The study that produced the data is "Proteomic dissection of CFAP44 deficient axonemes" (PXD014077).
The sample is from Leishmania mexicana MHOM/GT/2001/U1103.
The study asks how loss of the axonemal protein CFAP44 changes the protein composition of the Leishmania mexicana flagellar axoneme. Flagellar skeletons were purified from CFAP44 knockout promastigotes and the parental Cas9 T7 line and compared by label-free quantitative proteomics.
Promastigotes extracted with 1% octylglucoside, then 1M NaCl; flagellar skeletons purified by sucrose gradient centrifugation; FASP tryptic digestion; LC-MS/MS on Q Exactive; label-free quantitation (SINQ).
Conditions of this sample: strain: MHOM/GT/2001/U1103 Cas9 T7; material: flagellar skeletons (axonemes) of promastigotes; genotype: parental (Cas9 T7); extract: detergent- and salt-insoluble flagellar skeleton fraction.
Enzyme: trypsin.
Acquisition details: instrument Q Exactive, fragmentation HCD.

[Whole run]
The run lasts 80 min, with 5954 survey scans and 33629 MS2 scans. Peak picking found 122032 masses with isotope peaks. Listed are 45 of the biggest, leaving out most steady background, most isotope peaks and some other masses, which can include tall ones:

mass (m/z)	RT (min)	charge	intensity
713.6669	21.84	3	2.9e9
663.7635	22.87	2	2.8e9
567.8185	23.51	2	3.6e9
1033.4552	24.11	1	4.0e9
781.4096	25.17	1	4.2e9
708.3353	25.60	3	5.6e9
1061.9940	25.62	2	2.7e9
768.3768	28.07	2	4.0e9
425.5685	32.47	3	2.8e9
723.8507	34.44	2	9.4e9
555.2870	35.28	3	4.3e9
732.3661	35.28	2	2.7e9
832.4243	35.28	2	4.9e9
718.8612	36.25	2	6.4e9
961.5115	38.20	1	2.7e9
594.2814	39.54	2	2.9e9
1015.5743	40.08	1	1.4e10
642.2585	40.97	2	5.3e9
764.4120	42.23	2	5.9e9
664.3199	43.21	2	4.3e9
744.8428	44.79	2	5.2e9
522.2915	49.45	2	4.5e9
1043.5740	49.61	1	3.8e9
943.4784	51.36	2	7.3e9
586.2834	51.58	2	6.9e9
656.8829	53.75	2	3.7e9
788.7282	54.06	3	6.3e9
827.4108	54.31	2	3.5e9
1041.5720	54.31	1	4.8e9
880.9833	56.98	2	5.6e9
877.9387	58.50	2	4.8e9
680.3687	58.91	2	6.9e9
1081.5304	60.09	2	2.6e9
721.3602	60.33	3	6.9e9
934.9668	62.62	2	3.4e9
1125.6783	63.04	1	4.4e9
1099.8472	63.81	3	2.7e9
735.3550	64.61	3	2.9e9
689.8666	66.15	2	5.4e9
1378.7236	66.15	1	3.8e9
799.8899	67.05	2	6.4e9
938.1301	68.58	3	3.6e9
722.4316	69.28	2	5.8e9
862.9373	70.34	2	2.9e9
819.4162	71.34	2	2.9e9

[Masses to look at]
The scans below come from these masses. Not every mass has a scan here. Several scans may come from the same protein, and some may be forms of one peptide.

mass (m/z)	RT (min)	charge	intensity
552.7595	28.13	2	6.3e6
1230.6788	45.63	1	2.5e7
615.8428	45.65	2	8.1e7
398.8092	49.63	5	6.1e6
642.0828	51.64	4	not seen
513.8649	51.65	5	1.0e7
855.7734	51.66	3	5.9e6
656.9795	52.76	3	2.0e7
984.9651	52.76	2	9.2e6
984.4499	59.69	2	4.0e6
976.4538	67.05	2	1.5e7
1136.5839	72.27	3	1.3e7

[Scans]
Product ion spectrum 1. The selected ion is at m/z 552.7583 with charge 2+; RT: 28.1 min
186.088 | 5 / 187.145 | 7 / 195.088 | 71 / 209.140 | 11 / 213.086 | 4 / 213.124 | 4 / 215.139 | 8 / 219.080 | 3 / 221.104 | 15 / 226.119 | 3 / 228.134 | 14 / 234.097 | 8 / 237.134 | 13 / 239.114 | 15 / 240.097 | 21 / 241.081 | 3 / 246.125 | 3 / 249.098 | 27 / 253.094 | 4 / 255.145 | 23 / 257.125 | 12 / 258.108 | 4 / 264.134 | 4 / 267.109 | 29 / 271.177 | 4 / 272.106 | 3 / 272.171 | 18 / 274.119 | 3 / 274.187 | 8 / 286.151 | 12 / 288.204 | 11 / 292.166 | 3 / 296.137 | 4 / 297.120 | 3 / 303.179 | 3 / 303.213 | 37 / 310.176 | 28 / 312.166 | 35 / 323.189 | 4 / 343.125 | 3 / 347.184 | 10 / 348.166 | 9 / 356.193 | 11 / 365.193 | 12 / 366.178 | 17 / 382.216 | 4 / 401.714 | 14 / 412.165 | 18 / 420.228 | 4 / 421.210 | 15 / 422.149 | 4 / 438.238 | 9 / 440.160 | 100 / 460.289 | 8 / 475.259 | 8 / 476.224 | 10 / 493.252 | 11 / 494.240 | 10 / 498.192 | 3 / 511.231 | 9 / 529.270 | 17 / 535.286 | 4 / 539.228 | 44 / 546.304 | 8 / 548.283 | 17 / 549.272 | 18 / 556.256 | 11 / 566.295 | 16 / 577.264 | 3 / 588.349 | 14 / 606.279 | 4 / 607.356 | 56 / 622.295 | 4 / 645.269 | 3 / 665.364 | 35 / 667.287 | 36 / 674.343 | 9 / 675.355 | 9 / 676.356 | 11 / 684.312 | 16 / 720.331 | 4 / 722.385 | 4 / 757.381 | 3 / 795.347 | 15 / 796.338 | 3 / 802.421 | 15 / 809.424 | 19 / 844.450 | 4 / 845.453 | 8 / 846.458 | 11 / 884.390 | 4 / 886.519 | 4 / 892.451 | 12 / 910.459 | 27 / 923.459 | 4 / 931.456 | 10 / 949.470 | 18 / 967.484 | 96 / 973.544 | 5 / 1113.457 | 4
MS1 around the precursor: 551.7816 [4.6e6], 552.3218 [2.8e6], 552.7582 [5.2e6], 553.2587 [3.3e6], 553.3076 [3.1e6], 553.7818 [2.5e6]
First choice: [Acetyl]-MEHVQQYK
Chance of being right: 0.90
Assignments: 310.176 -> y2, 438.238 -> y3, 566.295 -> y4, 665.364 -> y5, 802.421 -> y6, 401.714 -> y6(2+), 931.456 -> y7, 440.160 -> b3, 539.228 -> b4, 667.287 -> b5, 795.347 -> b6, 292.166 -> y2-18, 420.228 -> y3-18, 421.210 -> y3-17, 548.283 -> y4-18, 549.272 -> y4-17, 422.149 -> b3-18, 412.165 -> a3, 511.231 -> a4, 348.166 -> int(EHV-18), 356.193 -> int(VQQ), 365.193 -> int(HVQ), 366.178 -> int(EHV), 493.252 -> int(HVQQ), 494.240 -> int(EHVQ)

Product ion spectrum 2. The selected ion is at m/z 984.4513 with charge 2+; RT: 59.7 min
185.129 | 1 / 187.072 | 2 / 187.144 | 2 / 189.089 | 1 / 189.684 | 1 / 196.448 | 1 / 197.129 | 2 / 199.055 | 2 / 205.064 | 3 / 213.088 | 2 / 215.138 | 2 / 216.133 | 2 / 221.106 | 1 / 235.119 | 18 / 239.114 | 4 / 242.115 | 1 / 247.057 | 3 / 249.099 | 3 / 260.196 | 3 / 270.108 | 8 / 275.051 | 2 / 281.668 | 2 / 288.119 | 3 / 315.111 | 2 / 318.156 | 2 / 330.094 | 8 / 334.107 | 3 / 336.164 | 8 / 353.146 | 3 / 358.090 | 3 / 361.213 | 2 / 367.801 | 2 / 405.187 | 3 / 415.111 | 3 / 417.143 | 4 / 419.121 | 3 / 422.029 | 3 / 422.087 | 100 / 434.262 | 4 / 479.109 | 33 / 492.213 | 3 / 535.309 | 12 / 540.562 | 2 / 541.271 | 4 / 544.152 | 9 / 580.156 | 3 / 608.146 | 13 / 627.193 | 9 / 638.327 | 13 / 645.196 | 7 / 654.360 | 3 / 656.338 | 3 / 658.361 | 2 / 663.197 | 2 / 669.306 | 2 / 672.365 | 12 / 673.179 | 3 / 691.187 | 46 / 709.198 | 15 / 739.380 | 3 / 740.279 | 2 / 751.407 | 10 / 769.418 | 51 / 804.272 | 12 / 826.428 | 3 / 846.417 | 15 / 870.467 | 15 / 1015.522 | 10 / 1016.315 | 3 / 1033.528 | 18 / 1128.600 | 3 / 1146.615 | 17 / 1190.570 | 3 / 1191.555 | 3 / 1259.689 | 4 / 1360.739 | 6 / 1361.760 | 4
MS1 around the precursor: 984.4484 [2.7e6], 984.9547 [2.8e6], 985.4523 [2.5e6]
First choice: C[Pyro-carbamidomethyl]MM[Oxidation]GETLLYTPHTSSKL
Chance of being right: 0.70
Assignments: 260.196 -> y2, 434.262 -> y4, 535.309 -> y5, 672.365 -> y6, 769.418 -> y7, 870.467 -> y8, 1033.528 -> y9, 1146.615 -> y10, 1259.689 -> y11, 1360.739 -> y12, 275.051 -> b2, 422.087 -> b3, 479.109 -> b4, 608.146 -> b5, 709.198 -> b6, 654.360 -> y6-18, 751.407 -> y7-18, 1015.522 -> y9-18, 1128.600 -> y10-18, 358.090 -> b3-64, 415.111 -> b4-64, 544.152 -> b5-64, 645.196 -> b6-64, 691.187 -> b6-18, 804.272 -> b7-18, 247.057 -> a2, 580.156 -> a5, 187.072 -> int(GE), 187.144 -> int(TL-28), 189.089 -> int(TS), 197.129 -> int(TL-18), 205.064 -> int(M[Oxidation]G), 215.138 -> int(TL), 216.133 -> int(SK), 235.119 -> int(PH), 239.114 -> int(HT), 270.108 -> int(GET-18), 288.119 -> int(GET), 318.156 -> int(TPH-18), 334.107 -> int(M[Oxidation]GE), 336.164 -> int(TPH), 638.327 -> int(PHTSSK)

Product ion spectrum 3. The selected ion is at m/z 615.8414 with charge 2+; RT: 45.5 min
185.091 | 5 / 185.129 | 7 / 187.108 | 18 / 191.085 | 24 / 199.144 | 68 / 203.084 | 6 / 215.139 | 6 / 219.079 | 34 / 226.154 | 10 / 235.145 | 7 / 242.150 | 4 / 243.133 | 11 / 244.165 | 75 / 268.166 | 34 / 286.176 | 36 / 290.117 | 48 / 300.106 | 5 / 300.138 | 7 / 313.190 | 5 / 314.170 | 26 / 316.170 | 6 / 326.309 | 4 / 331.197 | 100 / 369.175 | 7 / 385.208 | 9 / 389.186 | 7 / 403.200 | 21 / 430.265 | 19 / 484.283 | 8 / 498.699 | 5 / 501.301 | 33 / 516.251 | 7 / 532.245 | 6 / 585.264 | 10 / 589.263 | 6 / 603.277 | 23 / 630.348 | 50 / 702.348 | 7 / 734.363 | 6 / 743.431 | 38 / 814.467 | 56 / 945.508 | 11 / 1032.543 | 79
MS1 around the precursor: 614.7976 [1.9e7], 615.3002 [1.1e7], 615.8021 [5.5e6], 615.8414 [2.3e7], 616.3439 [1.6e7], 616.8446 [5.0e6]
First choice: VVSMAIEAVSPK
Chance of being right: 0.99
Assignments: 244.165 -> y2, 331.197 -> y3, 430.265 -> y4, 501.301 -> y5, 630.348 -> y6, 743.431 -> y7, 814.467 -> y8, 945.508 -> y9, 1032.543 -> y10, 199.144 -> b2, 286.176 -> b3, 226.154 -> y2-18, 313.190 -> y3-18, 314.170 -> y3-17, 268.166 -> b3-18, 185.091 -> int(SP), 185.129 -> int(AI), 187.108 -> int(VS), 191.085 -> int(SM-28), 203.084 -> int(MA), 215.139 -> int(IE-28), 219.079 -> int(SM), 243.133 -> int(IE), 290.117 -> int(SMA), 316.170 -> int(MAI), 385.208 -> int(AIEA), 389.186 -> int(VSMA), 403.200 -> int(SMAI)

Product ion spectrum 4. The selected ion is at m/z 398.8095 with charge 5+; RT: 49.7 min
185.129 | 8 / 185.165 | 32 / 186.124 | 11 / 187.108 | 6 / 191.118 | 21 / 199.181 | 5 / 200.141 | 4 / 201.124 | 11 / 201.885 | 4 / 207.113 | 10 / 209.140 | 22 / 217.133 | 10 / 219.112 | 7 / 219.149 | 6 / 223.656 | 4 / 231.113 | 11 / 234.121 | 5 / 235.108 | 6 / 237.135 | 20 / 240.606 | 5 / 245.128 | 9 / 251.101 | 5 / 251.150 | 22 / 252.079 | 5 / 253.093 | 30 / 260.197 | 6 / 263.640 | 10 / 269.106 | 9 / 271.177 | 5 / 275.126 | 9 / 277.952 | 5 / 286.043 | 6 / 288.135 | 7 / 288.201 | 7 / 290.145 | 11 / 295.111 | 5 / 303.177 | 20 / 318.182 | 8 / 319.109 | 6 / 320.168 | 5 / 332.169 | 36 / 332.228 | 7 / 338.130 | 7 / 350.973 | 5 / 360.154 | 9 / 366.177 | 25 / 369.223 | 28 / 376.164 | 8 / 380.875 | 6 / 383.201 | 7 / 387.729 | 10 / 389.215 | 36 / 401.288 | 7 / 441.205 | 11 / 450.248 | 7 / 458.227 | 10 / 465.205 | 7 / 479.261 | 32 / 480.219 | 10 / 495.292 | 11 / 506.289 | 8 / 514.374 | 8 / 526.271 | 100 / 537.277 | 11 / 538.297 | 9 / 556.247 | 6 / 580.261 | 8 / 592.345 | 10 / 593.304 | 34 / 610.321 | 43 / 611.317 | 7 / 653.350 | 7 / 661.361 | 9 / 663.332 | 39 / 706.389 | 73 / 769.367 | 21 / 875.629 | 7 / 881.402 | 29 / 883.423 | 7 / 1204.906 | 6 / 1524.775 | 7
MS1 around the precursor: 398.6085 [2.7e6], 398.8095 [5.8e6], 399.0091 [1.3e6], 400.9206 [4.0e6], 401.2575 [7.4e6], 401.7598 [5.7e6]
First choice: ILHDLNIAAFSMHHVDR isolated at M+1
Chance of being right: 0.98
Assignments: 290.145 -> y2, 389.215 -> y3, 526.271 -> y4, 263.640 -> y4(2+), 663.332 -> y5, 332.169 -> y5(2+), 881.402 -> y7, 441.205 -> y7(2+), 479.261 -> b4, 592.345 -> b5, 706.389 -> b6, 199.181 -> a2, 366.177 -> int(LHD), 480.219 -> int(HDLN)

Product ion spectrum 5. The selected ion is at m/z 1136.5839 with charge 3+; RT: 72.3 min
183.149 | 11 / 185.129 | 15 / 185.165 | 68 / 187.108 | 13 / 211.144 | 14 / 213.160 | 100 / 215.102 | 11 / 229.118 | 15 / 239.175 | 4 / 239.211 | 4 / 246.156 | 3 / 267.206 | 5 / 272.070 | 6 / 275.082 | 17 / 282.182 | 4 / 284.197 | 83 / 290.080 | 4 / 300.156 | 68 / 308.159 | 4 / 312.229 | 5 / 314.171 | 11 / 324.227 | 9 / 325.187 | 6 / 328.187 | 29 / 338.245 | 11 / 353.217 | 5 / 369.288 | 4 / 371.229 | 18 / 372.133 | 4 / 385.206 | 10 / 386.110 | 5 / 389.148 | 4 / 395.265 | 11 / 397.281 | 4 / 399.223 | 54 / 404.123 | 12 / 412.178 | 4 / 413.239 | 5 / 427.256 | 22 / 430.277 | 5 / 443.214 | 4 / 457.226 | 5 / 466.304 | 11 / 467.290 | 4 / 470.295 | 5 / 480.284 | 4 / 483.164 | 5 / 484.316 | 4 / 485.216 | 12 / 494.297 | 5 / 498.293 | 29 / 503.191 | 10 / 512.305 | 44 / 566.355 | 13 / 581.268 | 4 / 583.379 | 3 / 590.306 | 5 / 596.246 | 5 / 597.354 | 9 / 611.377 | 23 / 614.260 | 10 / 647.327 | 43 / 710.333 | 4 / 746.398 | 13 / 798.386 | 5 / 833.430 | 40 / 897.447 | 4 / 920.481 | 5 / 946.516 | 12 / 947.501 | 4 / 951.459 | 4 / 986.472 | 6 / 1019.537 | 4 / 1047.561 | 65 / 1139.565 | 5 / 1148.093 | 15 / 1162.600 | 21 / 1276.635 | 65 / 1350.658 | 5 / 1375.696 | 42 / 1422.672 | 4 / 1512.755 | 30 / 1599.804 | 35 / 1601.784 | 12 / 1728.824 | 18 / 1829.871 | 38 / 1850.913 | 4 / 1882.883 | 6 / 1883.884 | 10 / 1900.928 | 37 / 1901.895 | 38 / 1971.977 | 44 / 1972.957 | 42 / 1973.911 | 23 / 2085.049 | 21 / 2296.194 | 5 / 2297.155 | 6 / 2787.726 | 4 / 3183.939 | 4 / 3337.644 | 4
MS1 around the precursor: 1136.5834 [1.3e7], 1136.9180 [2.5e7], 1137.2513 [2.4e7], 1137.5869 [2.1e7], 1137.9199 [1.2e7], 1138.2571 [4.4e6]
First choice: LVALDVVEC[Carbamidomethyl]NPLLAATESHVNDTISVGC[Carbamidomethyl]AIAR
Chance of being right: 0.99
Assignments: 246.156 -> y2, 430.277 -> y4, 590.306 -> y5, 647.327 -> y6, 746.398 -> y7, 833.430 -> y8, 946.516 -> y9, 1047.561 -> y10, 1162.600 -> y11, 1276.635 -> y12, 1375.696 -> y13, 1512.755 -> y14, 1599.804 -> y15, 1728.824 -> y16, 1829.871 -> y17, 1900.928 -> y18, 1971.977 -> y19, 986.472 -> y19(2+), 2085.049 -> y20, 1148.093 -> y22(2+), 213.160 -> b2, 284.197 -> b3, 397.281 -> b4, 512.305 -> b5, 611.377 -> b6, 1882.883 -> y18-18, 1883.884 -> y18-17, 1139.565 -> y22-17(2+), 494.297 -> b5-18, 185.165 -> a2, 369.288 -> a4, 484.316 -> a5, 583.379 -> a6, 183.149 -> int(PL-28), 185.129 -> int(AL), 187.108 -> int(SV), 211.144 -> int(PL), 215.102 -> int(DV), 229.118 -> int(LD), 272.070 -> int(EC[Carbamidomethyl]-18), 275.082 -> int(C[Carbamidomethyl]N), 290.080 -> int(EC[Carbamidomethyl]), 300.156 -> int(ALD), 314.171 -> int(DVV), 324.227 -> int(PLL), 325.187 -> int(NPL), 328.187 -> int(LDV), 372.133 -> int(C[Carbamidomethyl]NP), 386.110 -> int(EC[Carbamidomethyl]N-18), 389.148 -> int(VEC[Carbamidomethyl]), 395.265 -> int(PLLA), 399.223 -> int(VALD), 404.123 -> int(EC[Carbamidomethyl]N), 427.256 -> int(LDVV), 443.214 -> int(DVVE), 466.304 -> int(PLLAA), 485.216 -> int(C[Carbamidomethyl]NPL), 503.191 -> int(VEC[Carbamidomethyl]N)

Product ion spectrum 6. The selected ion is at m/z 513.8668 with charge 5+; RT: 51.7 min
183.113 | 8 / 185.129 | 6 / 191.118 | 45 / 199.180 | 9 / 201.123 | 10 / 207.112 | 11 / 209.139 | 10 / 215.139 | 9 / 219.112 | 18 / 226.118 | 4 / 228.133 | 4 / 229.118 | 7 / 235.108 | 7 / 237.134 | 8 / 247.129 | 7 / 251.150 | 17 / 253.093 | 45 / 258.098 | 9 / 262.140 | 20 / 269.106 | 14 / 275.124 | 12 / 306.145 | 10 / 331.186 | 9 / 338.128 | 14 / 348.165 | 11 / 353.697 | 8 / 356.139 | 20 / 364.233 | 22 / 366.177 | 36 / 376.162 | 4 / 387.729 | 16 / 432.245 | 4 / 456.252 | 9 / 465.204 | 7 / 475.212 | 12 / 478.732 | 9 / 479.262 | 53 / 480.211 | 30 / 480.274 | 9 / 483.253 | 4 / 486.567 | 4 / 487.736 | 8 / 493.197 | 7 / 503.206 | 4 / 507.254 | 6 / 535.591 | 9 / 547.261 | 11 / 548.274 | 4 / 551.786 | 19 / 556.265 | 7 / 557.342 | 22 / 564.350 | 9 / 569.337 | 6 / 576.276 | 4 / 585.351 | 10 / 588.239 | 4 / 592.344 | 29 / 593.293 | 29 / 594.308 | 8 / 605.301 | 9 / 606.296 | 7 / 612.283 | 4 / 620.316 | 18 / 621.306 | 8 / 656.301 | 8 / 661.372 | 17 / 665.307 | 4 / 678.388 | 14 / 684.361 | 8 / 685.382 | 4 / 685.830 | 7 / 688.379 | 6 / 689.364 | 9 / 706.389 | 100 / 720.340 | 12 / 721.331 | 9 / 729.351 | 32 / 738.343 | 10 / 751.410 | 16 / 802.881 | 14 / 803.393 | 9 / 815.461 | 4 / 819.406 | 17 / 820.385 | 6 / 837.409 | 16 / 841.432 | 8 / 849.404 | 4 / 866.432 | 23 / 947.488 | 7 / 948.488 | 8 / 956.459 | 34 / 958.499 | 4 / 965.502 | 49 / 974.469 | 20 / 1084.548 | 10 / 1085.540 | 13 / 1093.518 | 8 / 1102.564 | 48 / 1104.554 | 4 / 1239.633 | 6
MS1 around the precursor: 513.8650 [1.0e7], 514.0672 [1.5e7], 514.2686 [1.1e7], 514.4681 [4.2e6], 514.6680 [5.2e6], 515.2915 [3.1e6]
First choice: ILHDLNIAAFSMHHVDRYGIDK
Chance of being right: 0.99
Assignments: 262.140 -> y2, 432.245 -> y4, 751.410 -> y6, 866.432 -> y7, 965.502 -> y8, 483.253 -> y8(2+), 1102.564 -> y9, 551.786 -> y9(2+), 1239.633 -> y10, 620.316 -> y10(2+), 685.830 -> y11(2+), 729.351 -> y12(2+), 486.567 -> y12(3+), 802.881 -> y13(2+), 535.591 -> y13(3+), 364.233 -> b3, 479.262 -> b4, 592.344 -> b5, 706.389 -> b6, 353.697 -> b6(2+), 849.404 -> y7-17, 947.488 -> y8-18, 948.488 -> y8-17, 1084.548 -> y9-18, 1085.540 -> y9-17, 720.340 -> y12-18(2+), 688.379 -> b6-18, 689.364 -> b6-17, 841.432 -> b15-18(2+), 199.180 -> a2, 564.350 -> a5, 678.388 -> a6, 185.129 -> int(IA), 191.118 -> int(AF-28), 201.123 -> int(DL-28), 207.112 -> int(FS-28), 209.139 -> int(HV-28), 219.112 -> int(AF), 228.133 -> int(LN), 229.118 -> int(DL), 235.108 -> int(FS), 237.134 -> int(HV), 247.129 -> int(HH-28), 251.150 -> int(LH), 253.093 -> int(HD), 269.106 -> int(MH), 275.124 -> int(HH), 306.145 -> int(AFS), 338.128 -> int(SMH-18), 356.139 -> int(SMH), 366.177 -> int(LHD), 493.197 -> int(SMHH), 503.206 -> int(FSMH)

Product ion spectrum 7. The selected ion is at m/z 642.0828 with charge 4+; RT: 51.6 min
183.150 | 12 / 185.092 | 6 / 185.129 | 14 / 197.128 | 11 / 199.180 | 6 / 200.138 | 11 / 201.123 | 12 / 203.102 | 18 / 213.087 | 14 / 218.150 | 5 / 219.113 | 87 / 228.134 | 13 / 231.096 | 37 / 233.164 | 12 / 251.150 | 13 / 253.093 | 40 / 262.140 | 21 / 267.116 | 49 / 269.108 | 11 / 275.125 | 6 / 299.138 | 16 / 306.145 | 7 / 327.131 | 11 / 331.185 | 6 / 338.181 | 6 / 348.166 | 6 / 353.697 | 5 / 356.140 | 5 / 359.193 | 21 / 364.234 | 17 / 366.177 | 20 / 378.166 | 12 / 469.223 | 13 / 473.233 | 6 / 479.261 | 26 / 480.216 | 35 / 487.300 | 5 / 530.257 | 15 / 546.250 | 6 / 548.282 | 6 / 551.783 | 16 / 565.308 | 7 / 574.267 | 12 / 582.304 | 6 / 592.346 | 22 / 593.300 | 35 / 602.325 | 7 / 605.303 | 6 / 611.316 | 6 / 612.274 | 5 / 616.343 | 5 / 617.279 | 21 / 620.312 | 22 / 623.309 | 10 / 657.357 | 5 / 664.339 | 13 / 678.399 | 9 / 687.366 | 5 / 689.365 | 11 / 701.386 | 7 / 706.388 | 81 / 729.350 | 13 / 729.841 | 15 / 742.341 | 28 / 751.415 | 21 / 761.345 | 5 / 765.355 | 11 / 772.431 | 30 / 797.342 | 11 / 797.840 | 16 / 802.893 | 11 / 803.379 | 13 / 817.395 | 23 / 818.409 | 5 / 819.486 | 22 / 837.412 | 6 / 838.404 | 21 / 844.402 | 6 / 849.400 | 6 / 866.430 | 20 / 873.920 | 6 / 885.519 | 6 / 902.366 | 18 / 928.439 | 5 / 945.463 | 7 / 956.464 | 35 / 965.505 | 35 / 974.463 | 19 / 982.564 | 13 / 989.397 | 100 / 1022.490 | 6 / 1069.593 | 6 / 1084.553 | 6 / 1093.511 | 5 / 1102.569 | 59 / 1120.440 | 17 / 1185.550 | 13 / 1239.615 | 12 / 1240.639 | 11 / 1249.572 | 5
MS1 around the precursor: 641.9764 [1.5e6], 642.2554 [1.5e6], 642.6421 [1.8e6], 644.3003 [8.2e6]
Same neutral mass as scan 6, at another charge and at about the same time. Shared peaks include scan 6's y7, y8, y9, y9(2+), y10, y10(2+), y12(2+) and y13(2+).
First choice: ILHDLNIAAFSMHHVDRYGIDK
Chance of being right: 0.99
Assignments: 262.140 -> y2, 751.415 -> y6, 866.430 -> y7, 965.505 -> y8, 1102.569 -> y9, 551.783 -> y9(2+), 1239.615 -> y10, 620.312 -> y10(2+), 729.350 -> y12(2+), 802.893 -> y13(2+), 838.404 -> y14(2+), 873.920 -> y15(2+), 364.234 -> b3, 479.261 -> b4, 592.346 -> b5, 706.388 -> b6, 353.697 -> b6(2+), 849.400 -> y7-17, 1084.553 -> y9-18, 611.316 -> y10-18(2+), 689.365 -> b6-17, 199.180 -> a2, 306.145 -> int(AFS), 356.140 -> int(SMH), 366.177 -> int(LHD), 480.216 -> int(HDLN)

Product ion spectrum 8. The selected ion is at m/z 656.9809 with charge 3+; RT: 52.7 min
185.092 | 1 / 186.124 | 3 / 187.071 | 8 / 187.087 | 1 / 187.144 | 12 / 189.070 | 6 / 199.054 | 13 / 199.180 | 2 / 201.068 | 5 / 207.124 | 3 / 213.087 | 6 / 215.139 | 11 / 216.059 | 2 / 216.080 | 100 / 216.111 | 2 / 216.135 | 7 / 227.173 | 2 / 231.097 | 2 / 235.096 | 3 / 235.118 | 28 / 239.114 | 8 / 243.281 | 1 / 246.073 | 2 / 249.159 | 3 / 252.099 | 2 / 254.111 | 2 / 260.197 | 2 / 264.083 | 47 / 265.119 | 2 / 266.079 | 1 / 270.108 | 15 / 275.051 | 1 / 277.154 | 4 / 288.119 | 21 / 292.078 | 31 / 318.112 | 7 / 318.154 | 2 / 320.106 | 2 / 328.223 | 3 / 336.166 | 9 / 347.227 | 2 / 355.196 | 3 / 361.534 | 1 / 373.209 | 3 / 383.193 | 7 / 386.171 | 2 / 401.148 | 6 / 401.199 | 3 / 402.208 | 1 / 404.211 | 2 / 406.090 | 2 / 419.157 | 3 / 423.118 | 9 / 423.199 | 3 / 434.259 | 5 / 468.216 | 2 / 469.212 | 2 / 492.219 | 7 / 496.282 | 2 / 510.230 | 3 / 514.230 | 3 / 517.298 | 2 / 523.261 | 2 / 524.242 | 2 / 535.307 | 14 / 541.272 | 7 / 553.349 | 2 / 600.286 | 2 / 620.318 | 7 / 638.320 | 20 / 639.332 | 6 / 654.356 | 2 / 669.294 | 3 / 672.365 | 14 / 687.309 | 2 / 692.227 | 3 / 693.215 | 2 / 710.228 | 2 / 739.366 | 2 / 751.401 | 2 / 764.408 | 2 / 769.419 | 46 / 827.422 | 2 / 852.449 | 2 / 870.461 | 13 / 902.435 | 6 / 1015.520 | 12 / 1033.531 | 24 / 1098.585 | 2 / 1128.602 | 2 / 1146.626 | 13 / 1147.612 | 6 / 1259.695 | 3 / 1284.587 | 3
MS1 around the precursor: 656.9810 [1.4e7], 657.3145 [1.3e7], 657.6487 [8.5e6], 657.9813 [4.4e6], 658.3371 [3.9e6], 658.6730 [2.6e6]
First choice: C[Carbamidomethyl]MMGETLLYTPHTSSKL
Chance of being right: 0.99
Assignments: 260.197 -> y2, 347.227 -> y3, 434.259 -> y4, 535.307 -> y5, 672.365 -> y6, 769.419 -> y7, 870.461 -> y8, 1033.531 -> y9, 1146.626 -> y10, 1259.695 -> y11, 292.078 -> b2, 423.118 -> b3, 710.228 -> b6, 517.298 -> y5-18, 654.356 -> y6-18, 751.401 -> y7-18, 852.449 -> y8-18, 1015.520 -> y9-18, 1128.602 -> y10-18, 692.227 -> b6-18, 264.083 -> a2, 270.108 -> int(GET-18), 288.119 -> int(GET), 318.112 -> int(MGE), 318.154 -> int(TPH-18), 328.223 -> int(TLL), 336.166 -> int(TPH), 401.199 -> int(GETL), 404.211 -> int(TSSK), 419.157 -> int(MGET), 423.199 -> int(PHTS), 510.230 -> int(PHTSS), 638.320 -> int(PHTSSK)

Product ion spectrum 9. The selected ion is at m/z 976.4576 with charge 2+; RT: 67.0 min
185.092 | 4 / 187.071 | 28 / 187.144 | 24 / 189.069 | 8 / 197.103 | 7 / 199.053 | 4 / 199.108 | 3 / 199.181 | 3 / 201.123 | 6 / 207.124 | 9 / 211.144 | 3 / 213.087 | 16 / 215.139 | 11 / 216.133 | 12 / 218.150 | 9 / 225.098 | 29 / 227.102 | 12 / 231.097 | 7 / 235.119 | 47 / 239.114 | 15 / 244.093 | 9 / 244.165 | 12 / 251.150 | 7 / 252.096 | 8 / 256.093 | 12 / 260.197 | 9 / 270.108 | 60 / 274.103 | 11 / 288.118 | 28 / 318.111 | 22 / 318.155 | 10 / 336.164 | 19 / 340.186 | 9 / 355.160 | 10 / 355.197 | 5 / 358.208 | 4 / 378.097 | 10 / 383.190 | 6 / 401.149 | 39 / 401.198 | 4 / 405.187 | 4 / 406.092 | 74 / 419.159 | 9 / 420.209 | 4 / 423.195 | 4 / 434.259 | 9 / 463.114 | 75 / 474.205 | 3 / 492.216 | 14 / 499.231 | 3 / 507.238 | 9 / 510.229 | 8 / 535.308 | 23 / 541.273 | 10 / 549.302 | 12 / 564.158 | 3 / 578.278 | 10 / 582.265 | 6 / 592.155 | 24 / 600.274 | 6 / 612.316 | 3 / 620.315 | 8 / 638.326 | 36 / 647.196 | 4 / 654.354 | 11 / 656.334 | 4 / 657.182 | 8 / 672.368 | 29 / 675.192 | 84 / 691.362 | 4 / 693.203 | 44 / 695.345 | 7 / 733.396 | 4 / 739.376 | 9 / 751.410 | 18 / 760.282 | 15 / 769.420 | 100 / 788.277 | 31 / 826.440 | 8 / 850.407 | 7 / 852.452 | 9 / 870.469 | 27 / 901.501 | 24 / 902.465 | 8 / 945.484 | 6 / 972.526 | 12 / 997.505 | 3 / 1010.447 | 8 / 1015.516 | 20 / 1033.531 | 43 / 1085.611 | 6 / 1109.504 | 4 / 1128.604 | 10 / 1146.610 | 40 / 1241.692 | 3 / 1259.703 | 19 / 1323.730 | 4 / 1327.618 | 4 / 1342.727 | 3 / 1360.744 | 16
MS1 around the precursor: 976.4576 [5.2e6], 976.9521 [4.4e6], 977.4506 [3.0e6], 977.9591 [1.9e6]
Against scan 8, this peptide measures about 17.02 Da lighter. The peaks in common include scan 8's y4, y5, y6, y7, y8, y9, y10 and y11. Shifted by that mass: scan 8's b3 to 406.092, b6 to 693.203.
First choice: C[Pyro-carbamidomethyl]MMGETLLYTPHTSSKL
Chance of being right: 0.70
Assignments: 260.197 -> y2, 434.259 -> y4, 535.308 -> y5, 672.368 -> y6, 769.420 -> y7, 870.469 -> y8, 1033.531 -> y9, 1146.610 -> y10, 1259.703 -> y11, 1360.744 -> y12, 406.092 -> b3, 463.114 -> b4, 592.155 -> b5, 693.203 -> b6, 654.354 -> y6-18, 751.410 -> y7-18, 852.452 -> y8-18, 1015.516 -> y9-18, 1128.604 -> y10-18, 1241.692 -> y11-18, 1342.727 -> y12-18, 675.192 -> b6-18, 788.277 -> b7-18, 378.097 -> a3, 564.158 -> a5, 187.071 -> int(GE), 187.144 -> int(TL-28), 189.069 -> int(MG), 199.108 -> int(TP), 207.124 -> int(PH-28), 213.087 -> int(ET-18), 215.139 -> int(TL), 216.133 -> int(SK), 231.097 -> int(ET), 235.119 -> int(PH), 239.114 -> int(HT), 270.108 -> int(GET-18), 288.118 -> int(GET), 318.111 -> int(MGE), 318.155 -> int(TPH-18), 336.164 -> int(TPH), 419.159 -> int(MGET), 423.195 -> int(PHTS), 499.231 -> int(YTPH), 510.229 -> int(PHTSS), 638.326 -> int(PHTSSK)

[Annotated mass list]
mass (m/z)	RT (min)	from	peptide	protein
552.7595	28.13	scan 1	[Acetyl]-MEHVQQYK	Arginase (E9B627)
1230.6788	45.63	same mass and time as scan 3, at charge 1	VVSMAIEAVSPK	Arginase (E9B627)
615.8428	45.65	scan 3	VVSMAIEAVSPK	Arginase (E9B627)
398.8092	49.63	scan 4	ILHDLNIAAFSMHHVDR isolated at M+1	Arginase (E9B627)
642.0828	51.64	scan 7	ILHDLNIAAFSMHHVDRYGIDK	Arginase (E9B627)
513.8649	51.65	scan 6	ILHDLNIAAFSMHHVDRYGIDK	Arginase (E9B627)
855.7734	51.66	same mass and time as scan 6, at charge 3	ILHDLNIAAFSMHHVDRYGIDK	Arginase (E9B627)
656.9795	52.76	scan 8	C[Carbamidomethyl]MMGETLLYTPHTSSKL	Arginase (E9B627)
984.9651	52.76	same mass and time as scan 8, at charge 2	C[Carbamidomethyl]MMGETLLYTPHTSSKL	Arginase (E9B627)
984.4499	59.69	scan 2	C[Pyro-carbamidomethyl]MM[Oxidation]GETLLYTPHTSSKL (uncertain)	Arginase (E9B627), if the peptide is right
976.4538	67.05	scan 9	C[Pyro-carbamidomethyl]MMGETLLYTPHTSSKL (uncertain)	Arginase (E9B627), if the peptide is right
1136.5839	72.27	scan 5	LVALDVVEC[Carbamidomethyl]NPLLAATESHVNDTISVGC[Carbamidomethyl]AIAR	Arginase (E9B627)

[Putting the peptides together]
- Scans 1, 3, 4, 5, 6, 7 and 8: 6 peptides of Arginase (LMXM_34_1480, E9B627). These scans cover residues 1-8, 200-233 and 281-329 of its 329 residues. Scans 2 and 9 may belong here too.